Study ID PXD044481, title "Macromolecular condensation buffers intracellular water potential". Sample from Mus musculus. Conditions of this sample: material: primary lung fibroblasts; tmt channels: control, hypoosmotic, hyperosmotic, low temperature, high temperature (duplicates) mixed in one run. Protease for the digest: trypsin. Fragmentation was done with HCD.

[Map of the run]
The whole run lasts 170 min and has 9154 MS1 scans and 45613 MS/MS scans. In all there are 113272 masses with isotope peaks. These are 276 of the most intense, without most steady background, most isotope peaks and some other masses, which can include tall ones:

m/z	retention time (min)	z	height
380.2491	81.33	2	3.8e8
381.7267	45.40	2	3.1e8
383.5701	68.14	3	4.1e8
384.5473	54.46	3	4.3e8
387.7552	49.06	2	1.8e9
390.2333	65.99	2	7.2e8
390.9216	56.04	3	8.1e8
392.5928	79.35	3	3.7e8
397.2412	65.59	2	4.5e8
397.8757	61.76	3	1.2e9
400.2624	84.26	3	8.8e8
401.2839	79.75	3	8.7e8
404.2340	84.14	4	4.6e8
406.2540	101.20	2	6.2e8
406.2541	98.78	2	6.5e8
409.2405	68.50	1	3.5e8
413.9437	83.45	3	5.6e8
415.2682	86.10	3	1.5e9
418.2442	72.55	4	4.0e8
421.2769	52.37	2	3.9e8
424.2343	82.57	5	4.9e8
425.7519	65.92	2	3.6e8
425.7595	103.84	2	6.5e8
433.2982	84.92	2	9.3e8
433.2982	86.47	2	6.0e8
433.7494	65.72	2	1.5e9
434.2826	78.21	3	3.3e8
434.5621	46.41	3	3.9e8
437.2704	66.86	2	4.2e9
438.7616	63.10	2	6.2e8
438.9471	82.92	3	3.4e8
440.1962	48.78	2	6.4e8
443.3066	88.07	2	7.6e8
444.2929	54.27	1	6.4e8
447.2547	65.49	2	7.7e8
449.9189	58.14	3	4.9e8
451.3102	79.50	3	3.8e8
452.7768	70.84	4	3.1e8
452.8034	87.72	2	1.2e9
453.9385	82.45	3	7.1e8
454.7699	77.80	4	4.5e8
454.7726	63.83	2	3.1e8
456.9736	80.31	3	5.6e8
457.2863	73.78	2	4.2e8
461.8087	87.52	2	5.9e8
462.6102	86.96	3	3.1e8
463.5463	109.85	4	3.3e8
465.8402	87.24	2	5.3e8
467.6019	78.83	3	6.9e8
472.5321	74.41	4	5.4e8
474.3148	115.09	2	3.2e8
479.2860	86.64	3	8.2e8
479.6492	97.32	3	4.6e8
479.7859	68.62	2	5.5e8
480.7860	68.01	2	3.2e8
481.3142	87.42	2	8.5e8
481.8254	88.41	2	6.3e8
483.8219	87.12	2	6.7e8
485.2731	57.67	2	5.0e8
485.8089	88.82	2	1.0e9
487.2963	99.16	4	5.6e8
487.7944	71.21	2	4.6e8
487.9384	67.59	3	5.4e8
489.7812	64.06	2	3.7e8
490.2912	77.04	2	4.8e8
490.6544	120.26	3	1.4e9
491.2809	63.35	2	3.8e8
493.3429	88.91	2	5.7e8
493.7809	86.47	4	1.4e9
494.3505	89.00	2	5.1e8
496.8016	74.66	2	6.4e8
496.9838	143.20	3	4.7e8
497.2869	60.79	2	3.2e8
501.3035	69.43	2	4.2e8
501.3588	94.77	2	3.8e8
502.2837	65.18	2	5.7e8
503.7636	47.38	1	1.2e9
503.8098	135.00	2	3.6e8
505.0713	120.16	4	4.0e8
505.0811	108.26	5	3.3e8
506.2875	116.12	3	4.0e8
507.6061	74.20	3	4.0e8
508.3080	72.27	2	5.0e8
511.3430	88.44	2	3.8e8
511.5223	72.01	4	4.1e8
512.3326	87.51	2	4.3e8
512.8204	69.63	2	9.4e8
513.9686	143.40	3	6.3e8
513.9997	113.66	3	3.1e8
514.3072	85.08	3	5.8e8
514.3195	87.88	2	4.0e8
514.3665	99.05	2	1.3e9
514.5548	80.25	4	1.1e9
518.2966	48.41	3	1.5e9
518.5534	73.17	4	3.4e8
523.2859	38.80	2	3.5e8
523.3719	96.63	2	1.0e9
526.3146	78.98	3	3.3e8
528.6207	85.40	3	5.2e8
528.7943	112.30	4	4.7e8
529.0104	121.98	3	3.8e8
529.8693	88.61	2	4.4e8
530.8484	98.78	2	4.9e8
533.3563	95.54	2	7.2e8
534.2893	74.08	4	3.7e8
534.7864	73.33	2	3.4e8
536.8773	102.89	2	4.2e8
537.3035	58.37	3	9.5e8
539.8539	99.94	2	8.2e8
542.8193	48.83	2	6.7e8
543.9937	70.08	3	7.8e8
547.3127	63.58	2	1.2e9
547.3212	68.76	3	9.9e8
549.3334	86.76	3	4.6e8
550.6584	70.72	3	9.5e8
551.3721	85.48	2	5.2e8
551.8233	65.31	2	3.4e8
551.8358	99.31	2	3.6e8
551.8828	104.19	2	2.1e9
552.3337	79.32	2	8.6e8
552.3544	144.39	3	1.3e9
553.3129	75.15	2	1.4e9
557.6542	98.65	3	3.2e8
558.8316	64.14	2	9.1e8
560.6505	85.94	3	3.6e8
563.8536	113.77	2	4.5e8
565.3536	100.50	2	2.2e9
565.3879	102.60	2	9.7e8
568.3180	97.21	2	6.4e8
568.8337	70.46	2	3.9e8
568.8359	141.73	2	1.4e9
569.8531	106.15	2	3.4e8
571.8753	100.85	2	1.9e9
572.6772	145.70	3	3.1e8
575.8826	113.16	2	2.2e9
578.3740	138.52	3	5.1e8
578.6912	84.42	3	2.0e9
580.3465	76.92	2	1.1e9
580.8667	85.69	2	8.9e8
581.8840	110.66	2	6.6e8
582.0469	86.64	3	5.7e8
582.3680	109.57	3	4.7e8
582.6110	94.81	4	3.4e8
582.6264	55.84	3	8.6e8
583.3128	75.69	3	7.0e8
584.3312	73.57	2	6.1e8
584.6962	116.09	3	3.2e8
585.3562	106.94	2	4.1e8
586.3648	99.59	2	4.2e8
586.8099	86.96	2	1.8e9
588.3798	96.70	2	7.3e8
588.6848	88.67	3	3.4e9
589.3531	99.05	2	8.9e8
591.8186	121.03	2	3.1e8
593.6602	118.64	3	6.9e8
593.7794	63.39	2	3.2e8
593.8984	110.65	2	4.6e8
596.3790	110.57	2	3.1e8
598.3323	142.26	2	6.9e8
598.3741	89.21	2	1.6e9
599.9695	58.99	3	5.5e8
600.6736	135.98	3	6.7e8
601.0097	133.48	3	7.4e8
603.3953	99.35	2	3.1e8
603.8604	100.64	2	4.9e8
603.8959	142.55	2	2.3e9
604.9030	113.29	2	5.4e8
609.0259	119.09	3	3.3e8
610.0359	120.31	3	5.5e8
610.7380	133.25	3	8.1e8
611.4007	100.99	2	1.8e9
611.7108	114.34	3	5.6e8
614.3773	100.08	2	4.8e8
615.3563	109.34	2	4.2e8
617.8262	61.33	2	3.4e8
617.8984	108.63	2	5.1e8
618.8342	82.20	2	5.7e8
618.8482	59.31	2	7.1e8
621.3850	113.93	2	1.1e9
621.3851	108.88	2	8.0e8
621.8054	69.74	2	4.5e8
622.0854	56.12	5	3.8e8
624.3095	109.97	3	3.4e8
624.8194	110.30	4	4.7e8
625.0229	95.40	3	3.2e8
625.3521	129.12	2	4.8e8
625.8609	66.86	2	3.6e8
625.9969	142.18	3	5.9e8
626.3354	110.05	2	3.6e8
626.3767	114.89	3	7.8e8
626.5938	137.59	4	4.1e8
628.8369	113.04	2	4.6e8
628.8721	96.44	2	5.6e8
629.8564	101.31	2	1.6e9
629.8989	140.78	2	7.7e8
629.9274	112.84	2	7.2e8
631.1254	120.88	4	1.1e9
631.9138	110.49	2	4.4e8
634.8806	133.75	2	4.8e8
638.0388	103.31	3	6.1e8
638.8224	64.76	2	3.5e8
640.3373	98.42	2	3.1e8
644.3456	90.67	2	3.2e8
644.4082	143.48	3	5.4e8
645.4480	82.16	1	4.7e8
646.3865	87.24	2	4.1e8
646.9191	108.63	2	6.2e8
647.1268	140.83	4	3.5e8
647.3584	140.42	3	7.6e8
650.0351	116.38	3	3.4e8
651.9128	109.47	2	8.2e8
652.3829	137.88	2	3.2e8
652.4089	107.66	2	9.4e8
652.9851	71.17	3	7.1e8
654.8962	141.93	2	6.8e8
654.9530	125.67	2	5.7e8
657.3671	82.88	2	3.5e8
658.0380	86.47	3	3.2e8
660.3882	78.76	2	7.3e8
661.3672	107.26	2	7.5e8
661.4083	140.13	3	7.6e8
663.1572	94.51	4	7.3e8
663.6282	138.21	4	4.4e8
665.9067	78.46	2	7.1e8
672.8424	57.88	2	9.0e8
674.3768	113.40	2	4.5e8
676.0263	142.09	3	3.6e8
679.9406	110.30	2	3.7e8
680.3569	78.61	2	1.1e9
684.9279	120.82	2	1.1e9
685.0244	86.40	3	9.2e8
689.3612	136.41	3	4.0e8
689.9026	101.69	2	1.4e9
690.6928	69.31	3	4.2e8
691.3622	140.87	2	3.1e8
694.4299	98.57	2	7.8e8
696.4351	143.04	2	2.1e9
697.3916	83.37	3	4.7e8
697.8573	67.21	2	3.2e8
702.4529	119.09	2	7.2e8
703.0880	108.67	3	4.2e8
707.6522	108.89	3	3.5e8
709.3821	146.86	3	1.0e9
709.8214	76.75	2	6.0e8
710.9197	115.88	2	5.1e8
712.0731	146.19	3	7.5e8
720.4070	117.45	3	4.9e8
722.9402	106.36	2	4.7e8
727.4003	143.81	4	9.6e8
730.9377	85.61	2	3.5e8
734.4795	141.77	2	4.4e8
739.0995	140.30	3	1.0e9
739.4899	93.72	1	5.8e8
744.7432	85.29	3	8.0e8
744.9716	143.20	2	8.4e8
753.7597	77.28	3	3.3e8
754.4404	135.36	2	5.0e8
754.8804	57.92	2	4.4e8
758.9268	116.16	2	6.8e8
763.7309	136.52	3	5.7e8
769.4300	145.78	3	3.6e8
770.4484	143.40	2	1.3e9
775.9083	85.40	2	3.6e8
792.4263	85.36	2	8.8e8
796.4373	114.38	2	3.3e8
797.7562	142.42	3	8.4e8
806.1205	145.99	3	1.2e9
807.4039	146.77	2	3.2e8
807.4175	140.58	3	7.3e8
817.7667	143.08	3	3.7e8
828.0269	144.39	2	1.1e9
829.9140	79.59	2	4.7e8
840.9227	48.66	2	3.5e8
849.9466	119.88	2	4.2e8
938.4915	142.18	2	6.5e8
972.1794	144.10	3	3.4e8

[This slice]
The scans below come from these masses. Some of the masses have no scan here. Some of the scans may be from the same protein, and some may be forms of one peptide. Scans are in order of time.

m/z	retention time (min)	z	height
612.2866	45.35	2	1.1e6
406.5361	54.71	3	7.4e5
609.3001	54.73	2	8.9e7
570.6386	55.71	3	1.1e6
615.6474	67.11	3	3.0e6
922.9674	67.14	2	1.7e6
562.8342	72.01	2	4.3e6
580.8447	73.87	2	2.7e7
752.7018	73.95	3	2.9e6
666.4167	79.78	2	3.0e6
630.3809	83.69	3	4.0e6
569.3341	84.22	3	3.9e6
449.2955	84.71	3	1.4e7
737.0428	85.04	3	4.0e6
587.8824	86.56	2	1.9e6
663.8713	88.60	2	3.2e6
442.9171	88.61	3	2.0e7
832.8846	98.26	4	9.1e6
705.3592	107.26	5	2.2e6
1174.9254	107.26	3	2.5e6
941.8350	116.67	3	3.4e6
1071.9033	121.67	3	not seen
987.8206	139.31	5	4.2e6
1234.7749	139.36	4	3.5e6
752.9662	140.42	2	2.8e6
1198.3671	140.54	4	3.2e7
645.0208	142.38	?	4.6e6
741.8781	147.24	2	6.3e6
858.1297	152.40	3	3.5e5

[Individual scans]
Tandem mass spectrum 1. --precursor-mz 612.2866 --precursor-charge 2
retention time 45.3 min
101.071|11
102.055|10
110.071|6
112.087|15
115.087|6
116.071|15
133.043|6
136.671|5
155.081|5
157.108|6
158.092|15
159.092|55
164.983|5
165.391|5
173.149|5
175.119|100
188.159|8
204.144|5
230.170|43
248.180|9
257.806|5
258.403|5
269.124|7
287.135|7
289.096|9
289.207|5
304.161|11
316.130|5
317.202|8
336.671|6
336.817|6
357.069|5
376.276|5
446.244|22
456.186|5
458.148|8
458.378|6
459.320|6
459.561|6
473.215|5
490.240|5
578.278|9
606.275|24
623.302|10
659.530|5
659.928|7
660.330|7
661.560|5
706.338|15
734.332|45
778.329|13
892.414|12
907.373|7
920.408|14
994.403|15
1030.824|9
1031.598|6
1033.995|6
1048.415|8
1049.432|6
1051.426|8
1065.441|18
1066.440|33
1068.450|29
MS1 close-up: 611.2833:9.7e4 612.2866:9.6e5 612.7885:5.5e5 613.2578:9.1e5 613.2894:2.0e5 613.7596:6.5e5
Likeliest peptide: (+229.16)-SEC(+57.02)QWER, probability 99%
Fragment matches:
m/z 101.071: immonium Q
m/z 102.055: immonium E
m/z 112.087: immonium R-NH3
m/z 133.043: immonium C(cam)
m/z 157.108: y1-H2O
m/z 158.092: y1-NH3
m/z 159.092: immonium W
m/z 175.119: y1
m/z 230.170: cleaved tag
m/z 287.135: y2-NH3
m/z 289.096: int C(+57.02)Q
m/z 289.207: a1
m/z 304.161: y2
m/z 316.130: int WE
m/z 317.202: b1
m/z 446.244: b2
m/z 473.215: y3-NH3
m/z 490.240: y3
m/z 578.278: a3
m/z 606.275: b3
m/z 706.338: a4
m/z 734.332: b4
m/z 778.329: y5
m/z 892.414: a5
m/z 907.373: y6
m/z 920.408: b5

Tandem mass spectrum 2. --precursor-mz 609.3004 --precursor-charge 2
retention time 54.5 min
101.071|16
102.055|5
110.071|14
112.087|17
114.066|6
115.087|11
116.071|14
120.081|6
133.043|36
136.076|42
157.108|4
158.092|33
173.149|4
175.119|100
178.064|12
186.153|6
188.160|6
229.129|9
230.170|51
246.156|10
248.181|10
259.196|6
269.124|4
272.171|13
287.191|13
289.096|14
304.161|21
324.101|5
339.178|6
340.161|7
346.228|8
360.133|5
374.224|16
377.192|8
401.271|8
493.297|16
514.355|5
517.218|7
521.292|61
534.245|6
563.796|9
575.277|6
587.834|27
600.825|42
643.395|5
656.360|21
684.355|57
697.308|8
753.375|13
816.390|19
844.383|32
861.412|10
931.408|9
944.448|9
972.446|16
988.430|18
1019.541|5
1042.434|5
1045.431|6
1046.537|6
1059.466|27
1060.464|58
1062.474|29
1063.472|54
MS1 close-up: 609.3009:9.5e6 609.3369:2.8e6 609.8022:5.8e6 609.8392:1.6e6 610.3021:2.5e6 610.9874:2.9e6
Likeliest peptide: (+229.16)-GSFYC(+57.02)QAR, probability 99%
Fragment matches:
m/z 101.071: immonium Q
m/z 112.087: immonium R-NH3
m/z 120.081: immonium F
m/z 133.043: immonium C(cam)
m/z 136.076: immonium Y
m/z 157.108: y1-H2O
m/z 158.092: y1-NH3
m/z 175.119: y1
m/z 229.129: y2-NH3
m/z 230.170: cleaved tag
m/z 246.156: y2
m/z 259.196: a1
m/z 287.191: b1
m/z 289.096: int C(+57.02)Q
m/z 324.101: int YC(+57.02)
m/z 346.228: a2
m/z 360.133: int C(+57.02)QA
m/z 374.224: b2
m/z 493.297: a3
m/z 517.218: y4-NH3
m/z 521.292: b3
m/z 534.245: y4
m/z 656.360: a4
m/z 684.355: b4
m/z 697.308: y5
m/z 816.390: a5
m/z 844.383: b5
m/z 931.408: y7
m/z 944.448: a6
m/z 972.446: b6

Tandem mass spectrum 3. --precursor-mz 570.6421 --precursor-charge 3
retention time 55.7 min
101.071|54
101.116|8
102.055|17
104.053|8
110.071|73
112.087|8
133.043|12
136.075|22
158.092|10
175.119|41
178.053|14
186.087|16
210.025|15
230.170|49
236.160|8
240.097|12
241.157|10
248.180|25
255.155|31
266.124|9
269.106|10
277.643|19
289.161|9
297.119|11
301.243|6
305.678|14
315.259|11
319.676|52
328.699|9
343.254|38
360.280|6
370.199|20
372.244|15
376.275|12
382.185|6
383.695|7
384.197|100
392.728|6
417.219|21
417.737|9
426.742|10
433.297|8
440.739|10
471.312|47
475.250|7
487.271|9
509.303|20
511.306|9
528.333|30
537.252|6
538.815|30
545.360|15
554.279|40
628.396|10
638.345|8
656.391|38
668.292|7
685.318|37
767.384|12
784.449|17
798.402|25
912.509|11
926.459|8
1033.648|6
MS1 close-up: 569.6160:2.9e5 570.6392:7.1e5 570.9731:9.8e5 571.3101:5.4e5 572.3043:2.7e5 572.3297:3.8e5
Likeliest peptide: (+229.16)-LQGQQQLMHQNR, probability 99%
Fragment matches:
m/z 101.071: immonium Q
m/z 104.053: immonium M
m/z 110.071: immonium H
m/z 112.087: immonium R-NH3
m/z 158.092: y1-NH3
m/z 175.119: y1
m/z 186.087: int QG
m/z 230.170: cleaved tag
m/z 266.124: int HQ
m/z 269.106: int MH
m/z 277.643: y4++
m/z 289.161: y2
m/z 315.259: a1
m/z 343.254: b1
m/z 417.219: y3
m/z 471.312: b2
m/z 511.306: b3-NH3
m/z 528.333: b3
m/z 537.252: y4-NH3
m/z 554.279: y4
m/z 628.396: a4
m/z 638.345: b9-H2O++
m/z 656.391: b4
m/z 668.292: y5-NH3
m/z 685.318: y5
m/z 784.449: b5
m/z 798.402: y6
m/z 912.509: b6
m/z 926.459: y7

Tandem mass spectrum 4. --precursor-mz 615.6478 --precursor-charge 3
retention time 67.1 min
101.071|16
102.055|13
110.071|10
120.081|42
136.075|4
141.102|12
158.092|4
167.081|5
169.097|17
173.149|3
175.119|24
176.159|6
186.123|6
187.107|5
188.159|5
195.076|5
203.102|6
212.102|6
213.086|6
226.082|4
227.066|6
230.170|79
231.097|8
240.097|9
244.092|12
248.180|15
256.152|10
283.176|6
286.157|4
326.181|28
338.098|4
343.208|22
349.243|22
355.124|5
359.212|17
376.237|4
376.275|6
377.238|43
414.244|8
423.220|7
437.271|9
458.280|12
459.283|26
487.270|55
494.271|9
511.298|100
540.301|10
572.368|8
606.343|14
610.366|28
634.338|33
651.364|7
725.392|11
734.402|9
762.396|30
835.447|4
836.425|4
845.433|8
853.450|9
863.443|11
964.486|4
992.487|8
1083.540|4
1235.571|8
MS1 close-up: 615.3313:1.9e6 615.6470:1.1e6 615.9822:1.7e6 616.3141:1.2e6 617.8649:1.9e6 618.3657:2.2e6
Likeliest peptide: (+229.16)-EQFQTEQDVPAPAR, probability 99%
Fragment matches:
m/z 101.071: immonium Q
m/z 102.055: immonium E
m/z 120.081: immonium F
m/z 141.102: int PA-CO
m/z 158.092: y1-NH3
m/z 169.097: int PA
m/z 175.119: y1
m/z 203.102: int TE-CO
m/z 213.086: int TE-H2O
m/z 230.170: cleaved tag
m/z 231.097: int TE
m/z 244.092: int QD
m/z 256.152: y5++
m/z 326.181: y3-NH3
m/z 343.208: y3
m/z 359.212: b1
m/z 414.244: y4
m/z 487.270: b2
m/z 494.271: y5-NH3
m/z 511.298: y5
m/z 606.343: a3
m/z 610.366: y6
m/z 634.338: b3
m/z 725.392: y7
m/z 734.402: a4
m/z 762.396: b4
m/z 835.447: y8-H2O
m/z 836.425: y8-NH3
m/z 845.433: b5-H2O
m/z 853.450: y8
m/z 863.443: b5
m/z 964.486: y9-H2O
m/z 992.487: b6
m/z 1083.540: y10
m/z 1235.571: b8

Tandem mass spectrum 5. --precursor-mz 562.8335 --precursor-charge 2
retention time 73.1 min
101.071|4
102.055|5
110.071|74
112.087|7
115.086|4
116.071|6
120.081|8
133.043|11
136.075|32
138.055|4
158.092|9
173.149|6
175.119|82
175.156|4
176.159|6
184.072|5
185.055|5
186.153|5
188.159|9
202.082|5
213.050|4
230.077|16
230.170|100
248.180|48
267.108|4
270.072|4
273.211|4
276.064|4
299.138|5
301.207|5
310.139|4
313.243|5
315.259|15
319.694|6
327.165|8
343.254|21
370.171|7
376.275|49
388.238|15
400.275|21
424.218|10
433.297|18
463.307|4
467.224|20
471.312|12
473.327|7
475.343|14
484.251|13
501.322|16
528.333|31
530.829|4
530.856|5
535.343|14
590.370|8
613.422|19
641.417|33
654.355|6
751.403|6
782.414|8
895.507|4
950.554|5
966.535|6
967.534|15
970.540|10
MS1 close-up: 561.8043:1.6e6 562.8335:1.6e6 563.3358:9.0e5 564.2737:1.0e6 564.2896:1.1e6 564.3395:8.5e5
Likeliest peptide: (+229.16)-LQGLPPDR, probability 60%
Fragment matches:
m/z 101.071: immonium Q
m/z 112.087: immonium R-NH3
m/z 158.092: y1-NH3
m/z 175.119: y1
m/z 230.170: cleaved tag
m/z 310.139: int PPD
m/z 315.259: a1
m/z 343.254: b1
m/z 370.171: y3-NH3
m/z 467.224: y4-NH3
m/z 471.312: b2
m/z 484.251: y4
m/z 528.333: b3
m/z 613.422: a4
m/z 641.417: b4
m/z 654.355: y6
m/z 782.414: y7
m/z 950.554: b7

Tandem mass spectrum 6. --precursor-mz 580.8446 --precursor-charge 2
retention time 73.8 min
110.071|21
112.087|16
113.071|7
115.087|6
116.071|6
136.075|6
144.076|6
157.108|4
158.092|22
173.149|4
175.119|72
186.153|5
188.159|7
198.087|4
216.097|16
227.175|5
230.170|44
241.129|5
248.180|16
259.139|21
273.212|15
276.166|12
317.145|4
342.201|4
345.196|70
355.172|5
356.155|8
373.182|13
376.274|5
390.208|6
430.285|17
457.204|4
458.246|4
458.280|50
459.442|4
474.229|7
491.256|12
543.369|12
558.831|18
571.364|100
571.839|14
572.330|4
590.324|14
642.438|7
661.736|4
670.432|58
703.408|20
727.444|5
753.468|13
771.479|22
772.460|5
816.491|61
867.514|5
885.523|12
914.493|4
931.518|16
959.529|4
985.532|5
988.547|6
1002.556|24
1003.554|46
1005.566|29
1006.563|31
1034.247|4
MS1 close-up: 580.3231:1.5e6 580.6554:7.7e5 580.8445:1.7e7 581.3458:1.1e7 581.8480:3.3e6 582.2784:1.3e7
Likeliest peptide: (+229.16)-DLLVTNTR, probability 99%
Fragment matches:
m/z 112.087: immonium R-NH3
m/z 157.108: y1-H2O
m/z 158.092: y1-NH3
m/z 175.119: y1
m/z 198.087: int TN-H2O
m/z 216.097: int TN
m/z 227.175: int LL
m/z 230.170: cleaved tag
m/z 259.139: y2-NH3
m/z 276.166: y2
m/z 317.145: int TNT
m/z 345.196: b1
m/z 373.182: y3-NH3
m/z 390.208: y3
m/z 430.285: a2
m/z 458.280: b2
m/z 474.229: y4-NH3
m/z 491.256: y4
m/z 543.369: a3
m/z 571.364: b3
m/z 571.839: precursor-H2O++
m/z 572.330: precursor-NH3++
m/z 590.324: y5
m/z 642.438: a4
m/z 670.432: b4
m/z 703.408: y6
m/z 753.468: b5-H2O
m/z 771.479: b5
m/z 816.491: y7
m/z 867.514: b6-H2O
m/z 885.523: b6

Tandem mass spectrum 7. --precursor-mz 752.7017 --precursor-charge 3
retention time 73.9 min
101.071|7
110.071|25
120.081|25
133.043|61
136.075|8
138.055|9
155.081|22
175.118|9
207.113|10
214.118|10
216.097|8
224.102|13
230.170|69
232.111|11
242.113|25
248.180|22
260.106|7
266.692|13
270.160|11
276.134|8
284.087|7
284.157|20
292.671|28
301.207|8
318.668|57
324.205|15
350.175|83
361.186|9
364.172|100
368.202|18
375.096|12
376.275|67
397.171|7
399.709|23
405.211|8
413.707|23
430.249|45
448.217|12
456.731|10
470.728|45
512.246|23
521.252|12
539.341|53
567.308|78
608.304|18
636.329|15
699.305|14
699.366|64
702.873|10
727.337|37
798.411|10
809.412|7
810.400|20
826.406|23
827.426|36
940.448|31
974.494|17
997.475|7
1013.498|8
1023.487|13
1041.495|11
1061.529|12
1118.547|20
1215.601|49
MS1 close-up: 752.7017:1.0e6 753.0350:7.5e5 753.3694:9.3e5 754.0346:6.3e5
Likeliest peptide: (+229.16)-AEHC(+57.02)VNTPGSFQC(+57.02)YK(+229.16), probability 99%
Fragment matches:
m/z 101.071: immonium Q
m/z 110.071: immonium H
m/z 120.081: immonium F
m/z 133.043: immonium C(cam)
m/z 136.075: immonium Y
m/z 155.081: int PG
m/z 214.118: int VN
m/z 216.097: int NT
m/z 224.102: int PGS-H2O
m/z 230.170: cleaved tag
m/z 232.111: int C(+57.02)V-CO
m/z 242.113: int PGS
m/z 260.106: int C(+57.02)V
m/z 276.134: int FQ
m/z 284.157: b3++
m/z 301.207: b1
m/z 364.172: b4++
m/z 376.275: y1
m/z 413.707: b5++
m/z 430.249: b2
m/z 470.728: b6++
m/z 512.246: b7-H2O++
m/z 521.252: b7++
m/z 539.341: y2
m/z 567.308: b3
m/z 608.304: y8++
m/z 699.366: y3
m/z 727.337: b4
m/z 798.411: a5
m/z 809.412: y4-H2O
m/z 810.400: y4-NH3
m/z 826.406: b5
m/z 827.426: y4
m/z 940.448: b6
m/z 974.494: y5
m/z 1013.498: a7
m/z 1023.487: b7-H2O
m/z 1041.495: b7
m/z 1061.529: y6
m/z 1118.547: y7
m/z 1215.601: y8

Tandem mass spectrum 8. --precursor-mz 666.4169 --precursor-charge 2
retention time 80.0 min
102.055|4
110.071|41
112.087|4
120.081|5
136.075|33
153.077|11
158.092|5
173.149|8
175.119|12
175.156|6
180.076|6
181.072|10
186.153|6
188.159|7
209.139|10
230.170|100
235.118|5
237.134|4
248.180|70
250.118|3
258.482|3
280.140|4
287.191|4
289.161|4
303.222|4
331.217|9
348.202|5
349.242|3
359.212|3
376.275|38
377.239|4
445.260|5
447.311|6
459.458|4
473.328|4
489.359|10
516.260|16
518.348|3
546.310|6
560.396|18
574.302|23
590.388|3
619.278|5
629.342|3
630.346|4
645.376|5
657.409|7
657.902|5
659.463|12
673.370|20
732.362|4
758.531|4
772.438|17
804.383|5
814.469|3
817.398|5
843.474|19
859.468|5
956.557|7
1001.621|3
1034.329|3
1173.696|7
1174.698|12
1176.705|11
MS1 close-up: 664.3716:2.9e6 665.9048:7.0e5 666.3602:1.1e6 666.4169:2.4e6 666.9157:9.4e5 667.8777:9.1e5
Likeliest peptide: (+229.16)-TNEVVAIK(+229.16), probability 99%
Fragment matches:
m/z 102.055: immonium E
m/z 230.170: cleaved tag
m/z 303.222: a1
m/z 331.217: b1
m/z 376.275: y1
m/z 445.260: b2
m/z 489.359: y2
m/z 546.310: a3
m/z 560.396: y3
m/z 574.302: b3
m/z 645.376: a4
m/z 657.409: precursor-H2O++
m/z 657.902: precursor-NH3++
m/z 659.463: y4
m/z 673.370: b4
m/z 758.531: y5
m/z 772.438: b5
m/z 843.474: b6
m/z 956.557: b7
m/z 1001.621: y7

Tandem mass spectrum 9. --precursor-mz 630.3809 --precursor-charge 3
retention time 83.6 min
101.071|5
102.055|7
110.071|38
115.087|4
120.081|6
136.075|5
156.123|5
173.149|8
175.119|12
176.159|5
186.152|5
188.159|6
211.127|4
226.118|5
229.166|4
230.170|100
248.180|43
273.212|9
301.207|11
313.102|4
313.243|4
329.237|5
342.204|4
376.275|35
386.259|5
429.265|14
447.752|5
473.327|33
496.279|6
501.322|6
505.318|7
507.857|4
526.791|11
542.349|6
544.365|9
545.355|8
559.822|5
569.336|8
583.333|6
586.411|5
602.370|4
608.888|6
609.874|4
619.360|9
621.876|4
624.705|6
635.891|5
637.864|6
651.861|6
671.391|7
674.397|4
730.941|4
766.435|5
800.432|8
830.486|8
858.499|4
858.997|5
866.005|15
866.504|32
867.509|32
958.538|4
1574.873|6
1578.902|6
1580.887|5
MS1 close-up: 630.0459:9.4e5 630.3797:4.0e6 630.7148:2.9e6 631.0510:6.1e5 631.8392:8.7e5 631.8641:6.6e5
Likeliest peptide: (+229.16)-AQIEELK(+229.16)NEK(+229.16), probability 99%
Fragment matches:
m/z 101.071: immonium Q
m/z 102.055: immonium E
m/z 230.170: cleaved tag
m/z 273.212: a1
m/z 301.207: b1
m/z 376.275: y1
m/z 429.265: b2
m/z 505.318: y2
m/z 542.349: b3
m/z 545.355: y5++
m/z 609.874: y6++
m/z 619.360: y3
m/z 624.705: precursor-NH3+++
m/z 635.891: b7++
m/z 671.391: b4
m/z 674.397: y7++
m/z 730.941: y8++
m/z 800.432: b5

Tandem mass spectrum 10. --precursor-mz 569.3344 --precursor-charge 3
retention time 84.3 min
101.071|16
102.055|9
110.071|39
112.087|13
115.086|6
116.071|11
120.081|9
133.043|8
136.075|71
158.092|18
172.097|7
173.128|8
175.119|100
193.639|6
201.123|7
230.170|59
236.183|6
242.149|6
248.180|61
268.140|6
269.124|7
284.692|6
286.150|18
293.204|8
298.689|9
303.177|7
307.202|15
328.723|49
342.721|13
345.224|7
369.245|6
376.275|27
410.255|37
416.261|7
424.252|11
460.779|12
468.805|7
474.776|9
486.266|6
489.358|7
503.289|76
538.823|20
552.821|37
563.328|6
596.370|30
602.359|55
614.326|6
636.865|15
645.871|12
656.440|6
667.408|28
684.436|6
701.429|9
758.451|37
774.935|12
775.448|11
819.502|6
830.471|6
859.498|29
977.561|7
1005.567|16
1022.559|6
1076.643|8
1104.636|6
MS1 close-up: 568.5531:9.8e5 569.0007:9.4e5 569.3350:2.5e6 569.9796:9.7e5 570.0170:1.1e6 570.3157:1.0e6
Likeliest peptide: (+229.16)-RLNAYTGVVSLQR, probability 99%
Fragment matches:
m/z 101.071: immonium Q
m/z 112.087: immonium R-NH3
m/z 136.075: immonium Y
m/z 158.092: y1-NH3
m/z 173.128: int SL-CO
m/z 175.119: y1
m/z 193.639: b1++
m/z 201.123: int SL
m/z 230.170: cleaved tag
m/z 242.149: int LQ
m/z 286.150: y2-NH3
m/z 298.689: b3-NH3++
m/z 303.177: y2
m/z 307.202: b3++
m/z 342.721: b4++
m/z 416.261: y3
m/z 424.252: b5++
m/z 474.776: b6++
m/z 486.266: y4-NH3
m/z 503.289: y4
m/z 552.821: b8++
m/z 563.328: precursor-H2O+++
m/z 596.370: b3-NH3
m/z 602.359: y5
m/z 636.865: b10-H2O++
m/z 645.871: b10++
m/z 656.440: a4
m/z 667.408: b4-NH3
m/z 684.436: b4
m/z 701.429: y6
m/z 758.451: y7
m/z 830.471: b5-NH3
m/z 859.498: y8
m/z 1005.567: b7
m/z 1022.559: y9
m/z 1076.643: a8
m/z 1104.636: b8

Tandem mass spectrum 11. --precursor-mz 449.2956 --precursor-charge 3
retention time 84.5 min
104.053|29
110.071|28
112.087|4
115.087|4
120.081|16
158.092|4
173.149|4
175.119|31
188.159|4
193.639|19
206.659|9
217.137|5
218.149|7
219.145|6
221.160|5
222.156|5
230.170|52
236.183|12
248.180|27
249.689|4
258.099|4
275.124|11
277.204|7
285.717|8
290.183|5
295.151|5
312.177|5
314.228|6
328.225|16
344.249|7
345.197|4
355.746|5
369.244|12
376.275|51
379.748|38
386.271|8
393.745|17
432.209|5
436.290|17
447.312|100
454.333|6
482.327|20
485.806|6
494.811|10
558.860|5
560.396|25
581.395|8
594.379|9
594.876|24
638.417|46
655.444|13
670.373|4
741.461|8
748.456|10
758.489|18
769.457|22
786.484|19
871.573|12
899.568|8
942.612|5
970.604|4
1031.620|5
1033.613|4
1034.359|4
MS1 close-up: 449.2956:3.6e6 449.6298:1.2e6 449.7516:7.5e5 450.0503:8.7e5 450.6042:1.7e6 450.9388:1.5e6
Likeliest peptide: (+229.16)-RIVGMIAK(+229.16), probability 99%
Fragment matches:
m/z 104.053: immonium M
m/z 112.087: immonium R-NH3
m/z 193.639: b1++
m/z 230.170: cleaved tag
m/z 328.225: b4++
m/z 376.275: y1
m/z 386.271: b1
m/z 393.745: b5++
m/z 447.312: y2
m/z 482.327: b2-NH3
m/z 485.806: b7++
m/z 560.396: y3
m/z 581.395: b3-NH3
m/z 638.417: b4-NH3
m/z 655.444: b4
m/z 748.456: y5
m/z 758.489: a5
m/z 769.457: b5-NH3
m/z 786.484: b5
m/z 871.573: a6
m/z 899.568: b6
m/z 942.612: a7
m/z 970.604: b7

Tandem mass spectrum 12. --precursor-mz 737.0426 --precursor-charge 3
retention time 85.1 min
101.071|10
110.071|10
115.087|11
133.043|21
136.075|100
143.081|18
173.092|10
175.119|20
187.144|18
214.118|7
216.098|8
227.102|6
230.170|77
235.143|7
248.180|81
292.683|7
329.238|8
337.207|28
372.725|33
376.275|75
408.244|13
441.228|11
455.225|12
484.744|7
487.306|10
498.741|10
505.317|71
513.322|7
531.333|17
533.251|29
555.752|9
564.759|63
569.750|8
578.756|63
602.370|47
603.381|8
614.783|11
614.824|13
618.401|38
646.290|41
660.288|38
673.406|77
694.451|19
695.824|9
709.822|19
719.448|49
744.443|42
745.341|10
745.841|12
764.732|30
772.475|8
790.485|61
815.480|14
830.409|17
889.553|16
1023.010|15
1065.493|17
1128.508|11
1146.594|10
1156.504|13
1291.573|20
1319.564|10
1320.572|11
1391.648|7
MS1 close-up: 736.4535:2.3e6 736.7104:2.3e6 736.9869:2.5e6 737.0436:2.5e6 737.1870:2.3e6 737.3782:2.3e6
Likeliest peptide: (+229.16)-RAYC(+57.02)ESC(+57.02)YVATLEK(+229.16) as its M+1 isotope, probability 99%
Fragment matches:
m/z 133.043: immonium C(cam)
m/z 136.075: immonium Y
m/z 173.092: int AT
m/z 230.170: cleaved tag
m/z 376.275: y1
m/z 455.225: b5++
m/z 487.306: y2-H2O
m/z 498.741: b6++
m/z 505.317: y2
m/z 569.750: b7-H2O++
m/z 578.756: b7++
m/z 618.401: y3
m/z 660.288: b8++
m/z 709.822: b9++
m/z 719.448: y4
m/z 745.341: b10++
m/z 745.841: b10++ isotope
m/z 772.475: y5-H2O
m/z 790.485: y5
m/z 889.553: y6
m/z 1128.508: a7
m/z 1156.504: b7
m/z 1291.573: a8
m/z 1319.564: b8
m/z 1320.572: b8 isotope

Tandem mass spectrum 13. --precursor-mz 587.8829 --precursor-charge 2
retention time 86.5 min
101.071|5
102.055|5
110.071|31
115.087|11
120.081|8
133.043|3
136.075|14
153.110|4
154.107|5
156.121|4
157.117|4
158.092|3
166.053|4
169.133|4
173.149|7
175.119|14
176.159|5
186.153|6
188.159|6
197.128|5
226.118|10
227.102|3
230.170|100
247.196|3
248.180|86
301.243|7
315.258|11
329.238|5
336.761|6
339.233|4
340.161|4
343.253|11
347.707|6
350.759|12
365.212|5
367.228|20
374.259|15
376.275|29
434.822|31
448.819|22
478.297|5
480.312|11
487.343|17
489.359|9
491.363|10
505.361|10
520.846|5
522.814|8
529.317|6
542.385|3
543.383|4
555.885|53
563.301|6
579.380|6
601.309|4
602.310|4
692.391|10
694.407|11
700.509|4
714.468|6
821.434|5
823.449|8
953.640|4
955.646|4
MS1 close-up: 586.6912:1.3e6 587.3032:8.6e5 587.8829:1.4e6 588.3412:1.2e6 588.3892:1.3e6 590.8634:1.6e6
Likeliest peptide: no confident match

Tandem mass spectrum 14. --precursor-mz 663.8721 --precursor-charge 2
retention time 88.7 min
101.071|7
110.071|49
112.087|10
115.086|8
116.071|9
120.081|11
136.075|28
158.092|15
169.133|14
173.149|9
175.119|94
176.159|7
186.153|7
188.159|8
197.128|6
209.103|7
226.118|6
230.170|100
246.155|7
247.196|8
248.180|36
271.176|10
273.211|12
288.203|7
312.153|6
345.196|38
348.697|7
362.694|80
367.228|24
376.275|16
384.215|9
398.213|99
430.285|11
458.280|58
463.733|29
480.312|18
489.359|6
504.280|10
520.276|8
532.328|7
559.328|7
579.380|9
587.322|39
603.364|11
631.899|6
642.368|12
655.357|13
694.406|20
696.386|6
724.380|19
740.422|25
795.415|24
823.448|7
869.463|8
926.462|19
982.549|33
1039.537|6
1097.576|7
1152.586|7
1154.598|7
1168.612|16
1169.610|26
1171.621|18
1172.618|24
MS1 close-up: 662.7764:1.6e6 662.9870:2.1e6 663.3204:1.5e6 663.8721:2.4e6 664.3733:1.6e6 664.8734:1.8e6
Likeliest peptide: (+229.16)-DLEHAMLLR, probability 99%
Fragment matches:
m/z 110.071: immonium H
m/z 112.087: immonium R-NH3
m/z 158.092: y1-NH3
m/z 175.119: y1
m/z 209.103: int HA
m/z 230.170: cleaved tag
m/z 271.176: y2-NH3
m/z 288.203: y2
m/z 345.196: b1
m/z 362.694: b4++
m/z 398.213: b5++
m/z 430.285: a2
m/z 458.280: b2
m/z 463.733: b6++
m/z 520.276: b7++
m/z 532.328: y4
m/z 559.328: a3
m/z 587.322: b3
m/z 603.364: y5
m/z 655.357: precursor-NH3++
m/z 696.386: a4
m/z 724.380: b4
m/z 740.422: y6
m/z 795.415: b5
m/z 869.463: y7
m/z 926.462: b6
m/z 982.549: y8
m/z 1039.537: b7

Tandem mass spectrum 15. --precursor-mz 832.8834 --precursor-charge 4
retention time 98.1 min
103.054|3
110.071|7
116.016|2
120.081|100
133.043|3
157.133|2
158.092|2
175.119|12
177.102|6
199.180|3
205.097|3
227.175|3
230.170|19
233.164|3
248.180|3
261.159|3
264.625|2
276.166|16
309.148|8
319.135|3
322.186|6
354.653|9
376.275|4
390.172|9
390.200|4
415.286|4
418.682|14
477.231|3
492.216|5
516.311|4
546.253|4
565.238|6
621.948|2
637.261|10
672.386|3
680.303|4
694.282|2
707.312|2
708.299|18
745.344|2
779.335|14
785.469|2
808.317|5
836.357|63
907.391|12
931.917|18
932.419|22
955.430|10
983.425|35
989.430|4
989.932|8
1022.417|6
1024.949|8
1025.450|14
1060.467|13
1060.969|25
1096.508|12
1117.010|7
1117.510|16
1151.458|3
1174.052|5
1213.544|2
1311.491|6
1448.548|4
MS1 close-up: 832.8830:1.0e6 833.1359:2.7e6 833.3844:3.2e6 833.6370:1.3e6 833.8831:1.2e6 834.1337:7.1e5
Likeliest peptide: (+229.16)-C(+57.02)SC(+57.02)AAGFLLAADGK(+229.16)HC(+57.02)EDVNEC(+57.02)ETR, probability 99%
Fragment matches:
m/z 110.071: immonium H
m/z 120.081: immonium F
m/z 133.043: immonium C(cam)
m/z 158.092: y1-NH3
m/z 175.119: y1
m/z 177.102: int GF-CO
m/z 199.180: int LL-CO
m/z 205.097: int GF
m/z 227.175: int LL
m/z 230.170: cleaved tag
m/z 233.164: int FL-CO
m/z 261.159: int FL
m/z 276.166: y2
m/z 390.200: b1
m/z 415.286: int GK(+229.16)
m/z 477.231: b2
m/z 565.238: y4
m/z 637.261: b3
m/z 680.303: a4
m/z 694.282: y5
m/z 707.312: y16+++
m/z 708.299: b4
m/z 779.335: b5
m/z 808.317: y6
m/z 836.357: b6
m/z 907.391: y7
m/z 931.917: y13++
m/z 932.419: y13++ isotope
m/z 955.430: a7
m/z 983.425: b7
m/z 989.430: y14++
m/z 989.932: y14++ isotope
m/z 1022.417: y8
m/z 1024.949: y15++
m/z 1025.450: y15++ isotope
m/z 1060.467: y16++
m/z 1060.969: y16++ isotope
m/z 1096.508: b8
m/z 1117.010: y17++
m/z 1117.510: y17++ isotope
m/z 1151.458: y9
m/z 1311.491: y10
m/z 1448.548: y11

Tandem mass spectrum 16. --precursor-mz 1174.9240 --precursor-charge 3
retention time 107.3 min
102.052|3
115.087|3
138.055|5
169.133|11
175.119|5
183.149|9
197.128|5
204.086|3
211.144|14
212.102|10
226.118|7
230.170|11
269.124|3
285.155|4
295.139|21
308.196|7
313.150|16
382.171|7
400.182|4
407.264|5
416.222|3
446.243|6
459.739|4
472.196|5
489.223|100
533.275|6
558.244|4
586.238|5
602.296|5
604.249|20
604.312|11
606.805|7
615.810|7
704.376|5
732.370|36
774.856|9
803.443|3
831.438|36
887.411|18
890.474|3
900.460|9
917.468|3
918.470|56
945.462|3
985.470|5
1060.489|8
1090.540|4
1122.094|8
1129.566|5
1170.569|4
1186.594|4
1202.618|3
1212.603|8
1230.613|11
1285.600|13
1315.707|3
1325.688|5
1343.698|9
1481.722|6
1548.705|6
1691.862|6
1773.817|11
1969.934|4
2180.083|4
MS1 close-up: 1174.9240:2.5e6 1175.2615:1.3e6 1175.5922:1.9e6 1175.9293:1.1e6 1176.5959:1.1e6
Likeliest peptide: (+229.16)-SESAQVSPNTIPLPVPQPNTC(+57.02)K(+229.16)DN(+0.98)GPC(+57.02)R, probability 99%
Fragment matches:
m/z 169.133: int PV-CO
m/z 175.119: y1
m/z 183.149: int IP-CO
m/z 197.128: int PV
m/z 211.144: int IP
m/z 212.102: int PN
m/z 226.118: int PQ
m/z 230.170: cleaved tag
m/z 295.139: int PNT-H2O
m/z 308.196: int PLP
m/z 313.150: int PNT
m/z 400.182: int SPNT
m/z 407.264: int PLPV
m/z 446.243: b2
m/z 472.196: y4-NH3
m/z 489.223: y4
m/z 533.275: b3
m/z 604.249: y5
m/z 604.312: b4
m/z 704.376: a5
m/z 732.370: b5
m/z 774.856: y11++
m/z 803.443: a6
m/z 831.438: b6
m/z 887.411: y13++
m/z 890.474: a7
m/z 900.460: b7-H2O
m/z 918.470: b7
m/z 945.462: int PNTC(+57.02)K(+229.16)D
m/z 985.470: y15++
m/z 1090.540: y17++
m/z 1129.566: b9
m/z 1202.618: a10
m/z 1212.603: b10-H2O
m/z 1230.613: b10
m/z 1315.707: a11
m/z 1325.688: b11-H2O
m/z 1343.698: b11
m/z 1548.705: y11
m/z 1773.817: y13
m/z 1969.934: y15
m/z 2180.083: y17

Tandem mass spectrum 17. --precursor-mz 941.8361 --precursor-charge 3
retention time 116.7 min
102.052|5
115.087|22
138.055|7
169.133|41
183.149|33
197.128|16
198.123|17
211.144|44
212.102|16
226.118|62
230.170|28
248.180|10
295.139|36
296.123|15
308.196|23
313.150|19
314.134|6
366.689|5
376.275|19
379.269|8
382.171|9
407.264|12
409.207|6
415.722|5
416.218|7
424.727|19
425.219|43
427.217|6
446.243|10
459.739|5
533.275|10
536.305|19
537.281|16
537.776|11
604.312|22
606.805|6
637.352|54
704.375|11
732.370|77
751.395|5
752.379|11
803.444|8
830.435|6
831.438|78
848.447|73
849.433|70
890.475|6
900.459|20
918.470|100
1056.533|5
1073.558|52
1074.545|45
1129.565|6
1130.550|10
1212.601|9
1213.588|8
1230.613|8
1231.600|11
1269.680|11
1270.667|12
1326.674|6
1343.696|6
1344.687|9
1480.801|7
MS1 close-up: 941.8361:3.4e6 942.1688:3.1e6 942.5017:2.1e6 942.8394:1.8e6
Likeliest peptide: (+229.16)-SESAQVSPNTIPLPVPQ(+0.98)PNTC(+57.02)K(+229.16), probability 25%; else (+229.16)-SESAQVSPNTIPLPVPQPN(+0.98)TC(+57.02)K(+229.16), probability 20%; else (+229.16)-SESAQVSPN(+0.98)TIPLPVPQPNTC(+57.02)K(+229.16), probability 15%; else (+229.16)-SESAQVSPNTIPLPVPQPNTC(+57.02)K(+229.16) as its M+1 isotope, probability 15%
Fragment matches (best match):
m/z 169.133: int PV-CO
m/z 183.149: int IP-CO
m/z 197.128: int PV
m/z 211.144: int IP
m/z 212.102: int PN
m/z 230.170: cleaved tag
m/z 295.139: int PNT-H2O
m/z 308.196: int PLP
m/z 313.150: int PNT
m/z 376.275: y1
m/z 407.264: int PLPV
m/z 415.722: y5-H2O++
m/z 416.218: y5-NH3++
m/z 424.727: y5++
m/z 446.243: b2
m/z 533.275: b3
m/z 536.305: y2
m/z 537.776: y7++
m/z 604.312: b4
m/z 637.352: y3
m/z 704.375: a5
m/z 732.370: b5
m/z 751.395: y4
m/z 803.444: a6
m/z 830.435: y5-H2O
m/z 831.438: b6
m/z 848.447: y5
m/z 890.475: a7
m/z 900.459: b7-H2O
m/z 918.470: b7
m/z 1056.533: y7-H2O
m/z 1074.545: y7
m/z 1129.565: b9
m/z 1212.601: b10-H2O
m/z 1213.588: b10-NH3
m/z 1230.613: b10
m/z 1270.667: y9
m/z 1326.674: b11-NH3
m/z 1343.696: b11
m/z 1480.801: y11

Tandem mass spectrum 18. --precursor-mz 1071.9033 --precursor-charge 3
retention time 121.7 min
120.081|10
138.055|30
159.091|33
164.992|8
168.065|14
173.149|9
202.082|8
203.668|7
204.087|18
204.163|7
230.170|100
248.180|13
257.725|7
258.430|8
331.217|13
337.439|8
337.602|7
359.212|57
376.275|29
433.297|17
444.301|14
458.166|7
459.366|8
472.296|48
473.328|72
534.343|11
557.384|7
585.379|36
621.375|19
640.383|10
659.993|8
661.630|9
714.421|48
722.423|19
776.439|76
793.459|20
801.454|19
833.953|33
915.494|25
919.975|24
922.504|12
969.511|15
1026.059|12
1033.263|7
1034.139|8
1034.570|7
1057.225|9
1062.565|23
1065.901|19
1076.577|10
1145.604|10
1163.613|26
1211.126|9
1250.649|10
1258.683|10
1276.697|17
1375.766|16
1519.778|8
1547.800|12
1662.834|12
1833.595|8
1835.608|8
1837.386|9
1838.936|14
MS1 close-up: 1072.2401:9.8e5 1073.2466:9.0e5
Likeliest peptide: (+229.16)-ELLESNFTLVGDDGTNK(+229.16)EATSTGK(+229.16), probability 99%
Fragment matches:
m/z 120.081: immonium F
m/z 202.082: int SN
m/z 230.170: cleaved tag
m/z 331.217: a1
m/z 359.212: b1
m/z 376.275: y1
m/z 433.297: y2
m/z 444.301: a2
m/z 472.296: b2
m/z 534.343: y3
m/z 557.384: a3
m/z 585.379: b3
m/z 621.375: y4
m/z 640.383: y8++
m/z 714.421: b4
m/z 722.423: y5
m/z 776.439: y11++
m/z 793.459: y6
m/z 801.454: b5
m/z 833.953: y12++
m/z 915.494: b6
m/z 919.975: y14++
m/z 922.504: y7
m/z 969.511: y15++
m/z 1026.059: y16++
m/z 1034.570: a7
m/z 1062.565: b7
m/z 1065.901: precursor-H2O+++
m/z 1076.577: y17++
m/z 1145.604: b8-H2O
m/z 1163.613: b8
m/z 1211.126: b18++
m/z 1250.649: y20++
m/z 1258.683: b9-H2O
m/z 1276.697: b9
m/z 1375.766: b10
m/z 1547.800: b12
m/z 1662.834: b13
m/z 1838.936: y14

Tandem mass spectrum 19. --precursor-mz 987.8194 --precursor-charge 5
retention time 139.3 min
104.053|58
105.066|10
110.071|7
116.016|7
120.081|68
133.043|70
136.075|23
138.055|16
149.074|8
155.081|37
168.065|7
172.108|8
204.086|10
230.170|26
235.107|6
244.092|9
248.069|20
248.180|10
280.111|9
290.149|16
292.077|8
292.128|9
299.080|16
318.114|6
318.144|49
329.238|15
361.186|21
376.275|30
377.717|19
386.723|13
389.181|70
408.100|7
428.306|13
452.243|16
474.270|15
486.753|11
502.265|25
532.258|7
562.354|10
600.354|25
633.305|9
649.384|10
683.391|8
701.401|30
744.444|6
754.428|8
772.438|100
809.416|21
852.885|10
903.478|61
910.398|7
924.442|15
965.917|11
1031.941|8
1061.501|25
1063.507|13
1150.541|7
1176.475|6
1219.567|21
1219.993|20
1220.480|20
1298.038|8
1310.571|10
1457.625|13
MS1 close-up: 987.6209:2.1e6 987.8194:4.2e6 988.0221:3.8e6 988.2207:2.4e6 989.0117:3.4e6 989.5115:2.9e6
Likeliest peptide: (+229.16)-VVGDTAMC(+57.02)SC(+57.02)FP(+15.99)GYAIMADGVSC(+57.02)EDQDEC(+57.02)LMGTHDC(+57.02)SWK(+229.16) as its M+1 isotope, probability 55%; else (+229.16)-VVGDTAMC(+57.02)SC(+57.02)FPGYAIMADGVSC(+57.02)EDQDEC(+57.02)LM(+15.99)GTHDC(+57.02)SWK(+229.16) as its M+1 isotope, probability 20%; else (+229.16)-VVGDTAMC(+57.02)SC(+57.02)FPGYAIM(+15.99)ADGVSC(+57.02)EDQDEC(+57.02)LMGTHDC(+57.02)SWK(+229.16) as its M+1 isotope, probability 10%
The peaks do not settle the modification site.
Fragment matches (best match):
m/z 104.053: immonium M
m/z 110.071: immonium H
m/z 120.081: immonium F
m/z 133.043: immonium C(cam)
m/z 136.075: immonium Y
m/z 230.170: cleaved tag
m/z 235.107: int YA
m/z 244.092: int DQ
m/z 248.069: int C(+57.02)S
m/z 292.077: int MC(+57.02)
m/z 292.128: int GYA
m/z 318.114: int MAD
m/z 318.144: int FP(+15.99)G
m/z 329.238: b1
m/z 376.275: y1
m/z 408.100: int C(+57.02)SC(+57.02)
m/z 428.306: b2
m/z 562.354: y2
m/z 600.354: b4
m/z 649.384: y3
m/z 683.391: b5-H2O
m/z 701.401: b5
m/z 744.444: a6
m/z 754.428: b6-H2O
m/z 772.438: b6
m/z 809.416: y4
m/z 903.478: b7
m/z 924.442: y5
m/z 1061.501: y6
m/z 1063.507: b8
m/z 1150.541: b9
m/z 1219.567: y8
m/z 1310.571: b10

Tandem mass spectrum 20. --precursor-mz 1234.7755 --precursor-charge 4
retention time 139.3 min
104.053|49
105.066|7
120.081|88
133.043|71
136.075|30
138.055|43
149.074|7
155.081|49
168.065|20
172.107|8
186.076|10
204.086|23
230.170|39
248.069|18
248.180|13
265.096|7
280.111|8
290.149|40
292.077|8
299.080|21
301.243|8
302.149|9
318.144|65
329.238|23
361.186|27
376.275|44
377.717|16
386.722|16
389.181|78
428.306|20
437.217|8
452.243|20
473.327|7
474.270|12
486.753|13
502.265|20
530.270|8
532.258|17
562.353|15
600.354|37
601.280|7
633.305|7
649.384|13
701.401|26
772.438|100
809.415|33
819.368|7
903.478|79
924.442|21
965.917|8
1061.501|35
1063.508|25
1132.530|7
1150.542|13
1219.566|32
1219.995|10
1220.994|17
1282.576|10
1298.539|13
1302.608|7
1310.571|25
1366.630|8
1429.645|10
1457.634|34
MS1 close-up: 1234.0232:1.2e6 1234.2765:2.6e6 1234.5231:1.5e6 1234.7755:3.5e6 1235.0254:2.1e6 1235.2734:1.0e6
Likeliest peptide: (+229.16)-VVGDTAMC(+57.02)SC(+57.02)FP(+15.99)GYAIMADGVSC(+57.02)EDQDEC(+57.02)LMGTHDC(+57.02)SWK(+229.16) as its M+2 isotope, probability 55%; else (+229.16)-VVGDTAMC(+57.02)SC(+57.02)FPGYAIMADGVSC(+57.02)EDQDEC(+57.02)LM(+15.99)GTHDC(+57.02)SWK(+229.16) as its M+2 isotope, probability 20%; else (+229.16)-VVGDTAMC(+57.02)SC(+57.02)FPGYAIM(+15.99)ADGVSC(+57.02)EDQDEC(+57.02)LMGTHDC(+57.02)SWK(+229.16) as its M+2 isotope, probability 10%
The peaks do not settle the modification site.
Fragment matches (best match):
m/z 104.053: immonium M
m/z 120.081: immonium F
m/z 133.043: immonium C(cam)
m/z 136.075: immonium Y
m/z 230.170: cleaved tag
m/z 248.069: int C(+57.02)S
m/z 292.077: int MC(+57.02)
m/z 301.243: a1
m/z 318.144: int FP(+15.99)G
m/z 329.238: b1
m/z 376.275: y1
m/z 428.306: b2
m/z 562.353: y2
m/z 600.354: b4
m/z 601.280: y8-H2O++
m/z 649.384: y3
m/z 701.401: b5
m/z 772.438: b6
m/z 809.415: y4
m/z 903.478: b7
m/z 924.442: y5
m/z 1061.501: y6
m/z 1063.508: b8
m/z 1132.530: b9-H2O
m/z 1150.542: b9
m/z 1219.566: y8
m/z 1282.576: a10
m/z 1310.571: b10
m/z 1429.645: a11
m/z 1457.634: b11

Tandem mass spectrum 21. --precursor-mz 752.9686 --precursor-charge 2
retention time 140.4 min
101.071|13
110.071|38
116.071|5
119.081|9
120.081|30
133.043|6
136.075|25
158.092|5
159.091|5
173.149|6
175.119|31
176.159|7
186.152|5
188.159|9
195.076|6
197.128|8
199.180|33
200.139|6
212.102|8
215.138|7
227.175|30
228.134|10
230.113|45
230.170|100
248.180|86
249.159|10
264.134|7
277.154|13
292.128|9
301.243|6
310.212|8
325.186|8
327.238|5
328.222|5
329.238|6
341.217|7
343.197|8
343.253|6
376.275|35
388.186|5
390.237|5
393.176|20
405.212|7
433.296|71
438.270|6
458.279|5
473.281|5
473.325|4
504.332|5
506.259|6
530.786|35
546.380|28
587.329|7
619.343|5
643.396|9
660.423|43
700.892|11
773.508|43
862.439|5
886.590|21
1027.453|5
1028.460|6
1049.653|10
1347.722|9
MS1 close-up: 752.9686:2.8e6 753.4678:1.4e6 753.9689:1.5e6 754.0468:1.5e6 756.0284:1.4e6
Likeliest peptide: LLTQYILNLGK(+229.16), probability 99%
Fragment matches:
m/z 101.071: immonium Q
m/z 136.075: immonium Y
m/z 199.180: a2
m/z 227.175: b2
m/z 230.170: cleaved tag
m/z 310.212: b3-H2O
m/z 325.186: int LTQ-H2O
m/z 328.222: b3
m/z 341.217: int ILN
m/z 343.197: int LTQ
m/z 376.275: y1
m/z 390.237: int YIL
m/z 393.176: int TQY
m/z 405.212: int QYI
m/z 433.296: y2
m/z 438.270: b4-H2O
m/z 506.259: int LTQY
m/z 546.380: y3
m/z 619.343: b5
m/z 643.396: y4-NH3
m/z 660.423: y4
m/z 773.508: y5
m/z 886.590: y6
m/z 1049.653: y7

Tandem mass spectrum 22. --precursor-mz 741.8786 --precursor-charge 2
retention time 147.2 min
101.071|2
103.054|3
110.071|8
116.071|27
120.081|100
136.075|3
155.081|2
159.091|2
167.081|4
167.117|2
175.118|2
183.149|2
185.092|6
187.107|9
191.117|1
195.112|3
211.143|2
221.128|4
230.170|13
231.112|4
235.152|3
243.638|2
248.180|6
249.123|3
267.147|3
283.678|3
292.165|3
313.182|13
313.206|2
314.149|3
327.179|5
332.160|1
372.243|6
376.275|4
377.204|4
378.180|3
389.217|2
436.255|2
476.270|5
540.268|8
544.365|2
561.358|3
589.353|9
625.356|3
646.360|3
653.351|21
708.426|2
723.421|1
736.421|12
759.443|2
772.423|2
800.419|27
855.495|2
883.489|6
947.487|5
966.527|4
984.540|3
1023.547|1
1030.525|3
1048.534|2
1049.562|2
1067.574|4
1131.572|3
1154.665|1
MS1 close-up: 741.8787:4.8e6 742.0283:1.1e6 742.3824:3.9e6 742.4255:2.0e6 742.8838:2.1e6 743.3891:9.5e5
Likeliest peptide: (+229.16)-M(+15.99)YIFFTTFAP, probability 99%
Fragment matches:
m/z 116.071: y1
m/z 120.081: immonium F
m/z 136.075: immonium Y
m/z 187.107: y2
m/z 221.128: int FT-CO
m/z 230.170: cleaved tag
m/z 231.112: int FT-H2O
m/z 249.123: int FT
m/z 377.204: b1
m/z 476.270: b2-CH4SO
m/z 540.268: b2
m/z 589.353: b3-CH4SO
m/z 625.356: a3
m/z 653.351: b3
m/z 736.421: b4-CH4SO
m/z 772.423: a4
m/z 800.419: b4
m/z 883.489: b5-CH4SO
m/z 947.487: b5
m/z 984.540: b6-CH4SO
m/z 1030.525: b6-H2O
m/z 1048.534: b6
m/z 1131.572: b7-H2O

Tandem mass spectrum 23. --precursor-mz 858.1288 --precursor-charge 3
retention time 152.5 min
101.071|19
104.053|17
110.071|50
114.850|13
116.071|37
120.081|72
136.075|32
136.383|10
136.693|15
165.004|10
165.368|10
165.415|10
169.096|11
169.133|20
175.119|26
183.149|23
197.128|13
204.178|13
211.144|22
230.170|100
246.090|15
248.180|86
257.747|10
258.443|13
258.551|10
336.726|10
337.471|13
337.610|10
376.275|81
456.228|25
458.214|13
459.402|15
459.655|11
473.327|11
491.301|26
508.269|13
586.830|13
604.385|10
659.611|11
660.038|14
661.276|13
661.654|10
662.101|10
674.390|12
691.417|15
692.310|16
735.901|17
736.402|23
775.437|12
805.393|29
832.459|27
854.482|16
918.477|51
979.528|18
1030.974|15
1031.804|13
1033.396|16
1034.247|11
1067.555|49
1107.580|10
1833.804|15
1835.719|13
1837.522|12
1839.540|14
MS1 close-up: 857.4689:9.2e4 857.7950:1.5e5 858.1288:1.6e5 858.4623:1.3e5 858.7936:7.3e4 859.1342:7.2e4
Likeliest peptide: (+229.16)-DMESLLPLMNMVIYSIDK(+229.16) as its M+2 isotope, probability 90%
Fragment matches:
m/z 104.053: immonium M
m/z 136.075: immonium Y
m/z 230.170: cleaved tag
m/z 376.275: y1
m/z 456.228: int PLMN
m/z 491.301: y2
m/z 604.385: y3
m/z 674.390: y4-NH3
m/z 691.417: y4
m/z 692.310: b4
m/z 805.393: b5
m/z 854.482: y5
m/z 918.477: b6

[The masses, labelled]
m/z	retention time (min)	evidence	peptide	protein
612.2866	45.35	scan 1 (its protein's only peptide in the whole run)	(+229.16)-SEC(+57.02)QWER	Ttc7b (rests on one peptide)
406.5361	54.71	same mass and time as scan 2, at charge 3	(+229.16)-GSFYC(+57.02)QAR	Fbln2
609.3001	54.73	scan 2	(+229.16)-GSFYC(+57.02)QAR	Fbln2
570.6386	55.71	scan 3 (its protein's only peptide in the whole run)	(+229.16)-LQGQQQLMHQNR	Ncoa1 (rests on one peptide)
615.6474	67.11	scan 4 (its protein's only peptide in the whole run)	(+229.16)-EQFQTEQDVPAPAR	Rnf170 (rests on one peptide)
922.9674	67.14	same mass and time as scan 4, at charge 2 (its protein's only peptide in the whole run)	(+229.16)-EQFQTEQDVPAPAR	Rnf170 (rests on one peptide)
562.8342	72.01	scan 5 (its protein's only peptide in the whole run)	(+229.16)-LQGLPPDR (uncertain)	Trip6, if the peptide is right (rests on one peptide)
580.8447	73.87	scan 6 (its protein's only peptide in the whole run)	(+229.16)-DLLVTNTR	Ptpra (rests on one peptide)
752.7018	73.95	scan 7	(+229.16)-AEHC(+57.02)VNTPGSFQC(+57.02)YK(+229.16)	Fbln2
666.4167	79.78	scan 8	(+229.16)-TNEVVAIK(+229.16)	Taok1
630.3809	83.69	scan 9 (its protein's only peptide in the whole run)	(+229.16)-AQIEELK(+229.16)NEK(+229.16)	Atf3 (rests on one peptide)
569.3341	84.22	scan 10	(+229.16)-RLNAYTGVVSLQR	Fbln2
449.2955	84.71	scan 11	(+229.16)-RIVGMIAK(+229.16)	Ap3b1
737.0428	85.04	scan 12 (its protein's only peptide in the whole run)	(+229.16)-RAYC(+57.02)ESC(+57.02)YVATLEK(+229.16) as its M+1 isotope	Trip6 (rests on one peptide)
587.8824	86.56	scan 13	unknown	-
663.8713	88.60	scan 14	(+229.16)-DLEHAMLLR	Taok1
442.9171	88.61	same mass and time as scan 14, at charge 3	(+229.16)-DLEHAMLLR	Taok1
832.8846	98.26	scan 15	(+229.16)-C(+57.02)SC(+57.02)AAGFLLAADGK(+229.16)HC(+57.02)EDVNEC(+57.02)ETR	Fbln2
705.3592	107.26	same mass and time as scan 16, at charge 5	(+229.16)-SESAQVSPNTIPLPVPQPNTC(+57.02)K(+229.16)DN(+0.98)GPC(+57.02)R	Fbln2
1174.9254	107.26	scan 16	(+229.16)-SESAQVSPNTIPLPVPQPNTC(+57.02)K(+229.16)DN(+0.98)GPC(+57.02)R	Fbln2
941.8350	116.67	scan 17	(+229.16)-SESAQVSPNTIPLPVPQ(+0.98)PNTC(+57.02)K(+229.16) (only a guess)	Fbln2, if the peptide is right
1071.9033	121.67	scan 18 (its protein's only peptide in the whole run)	(+229.16)-ELLESNFTLVGDDGTNK(+229.16)EATSTGK(+229.16)	Ccdc47 (rests on one peptide)
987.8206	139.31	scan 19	(+229.16)-VVGDTAMC(+57.02)SC(+57.02)FP(+15.99)GYAIMADGVSC(+57.02)EDQDEC(+57.02)LMGTHDC(+57.02)SWK(+229.16) as its M+1 isotope (site uncertain)	Fbln2
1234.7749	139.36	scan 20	(+229.16)-VVGDTAMC(+57.02)SC(+57.02)FP(+15.99)GYAIMADGVSC(+57.02)EDQDEC(+57.02)LMGTHDC(+57.02)SWK(+229.16) as its M+2 isotope (site uncertain)	Fbln2
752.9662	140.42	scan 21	LLTQYILNLGK(+229.16)	Ap3b1
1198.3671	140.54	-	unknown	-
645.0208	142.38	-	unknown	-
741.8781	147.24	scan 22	(+229.16)-M(+15.99)YIFFTTFAP	Fbln2
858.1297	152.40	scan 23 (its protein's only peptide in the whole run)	(+229.16)-DMESLLPLMNMVIYSIDK(+229.16) as its M+2 isotope	Ccdc47 (rests on one peptide)

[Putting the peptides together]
- Scans 2, 7, 10, 15, 16, 19, 20 and 22: 7 peptides of Fibulin-2 (Fbln2, P37889). These scans cover residues 653-680, 685-723, 770-784, 823-830, 963-987, 1171-1183 and 1212-1221 of its 1221 residues. Scan 17 may belong here too.
- Scans 8 and 14: 2 peptides of Serine/threonine-protein kinase TAO1 (Taok1, Q5F2E8). These scans cover residues 50-57 and 646-654 of its 1001 residues.
- Scans 11 and 21: 2 peptides of AP-3 complex subunit beta-1 (Ap3b1, Q9Z1T1). These scans cover residues 65-72 and 554-564 of its 1105 residues.
- Scans 18 and 23: 2 peptides of PAT complex subunit CCDC47 (Ccdc47, Q9D024). These scans cover residues 173-196 and 375-392 of its 483 residues.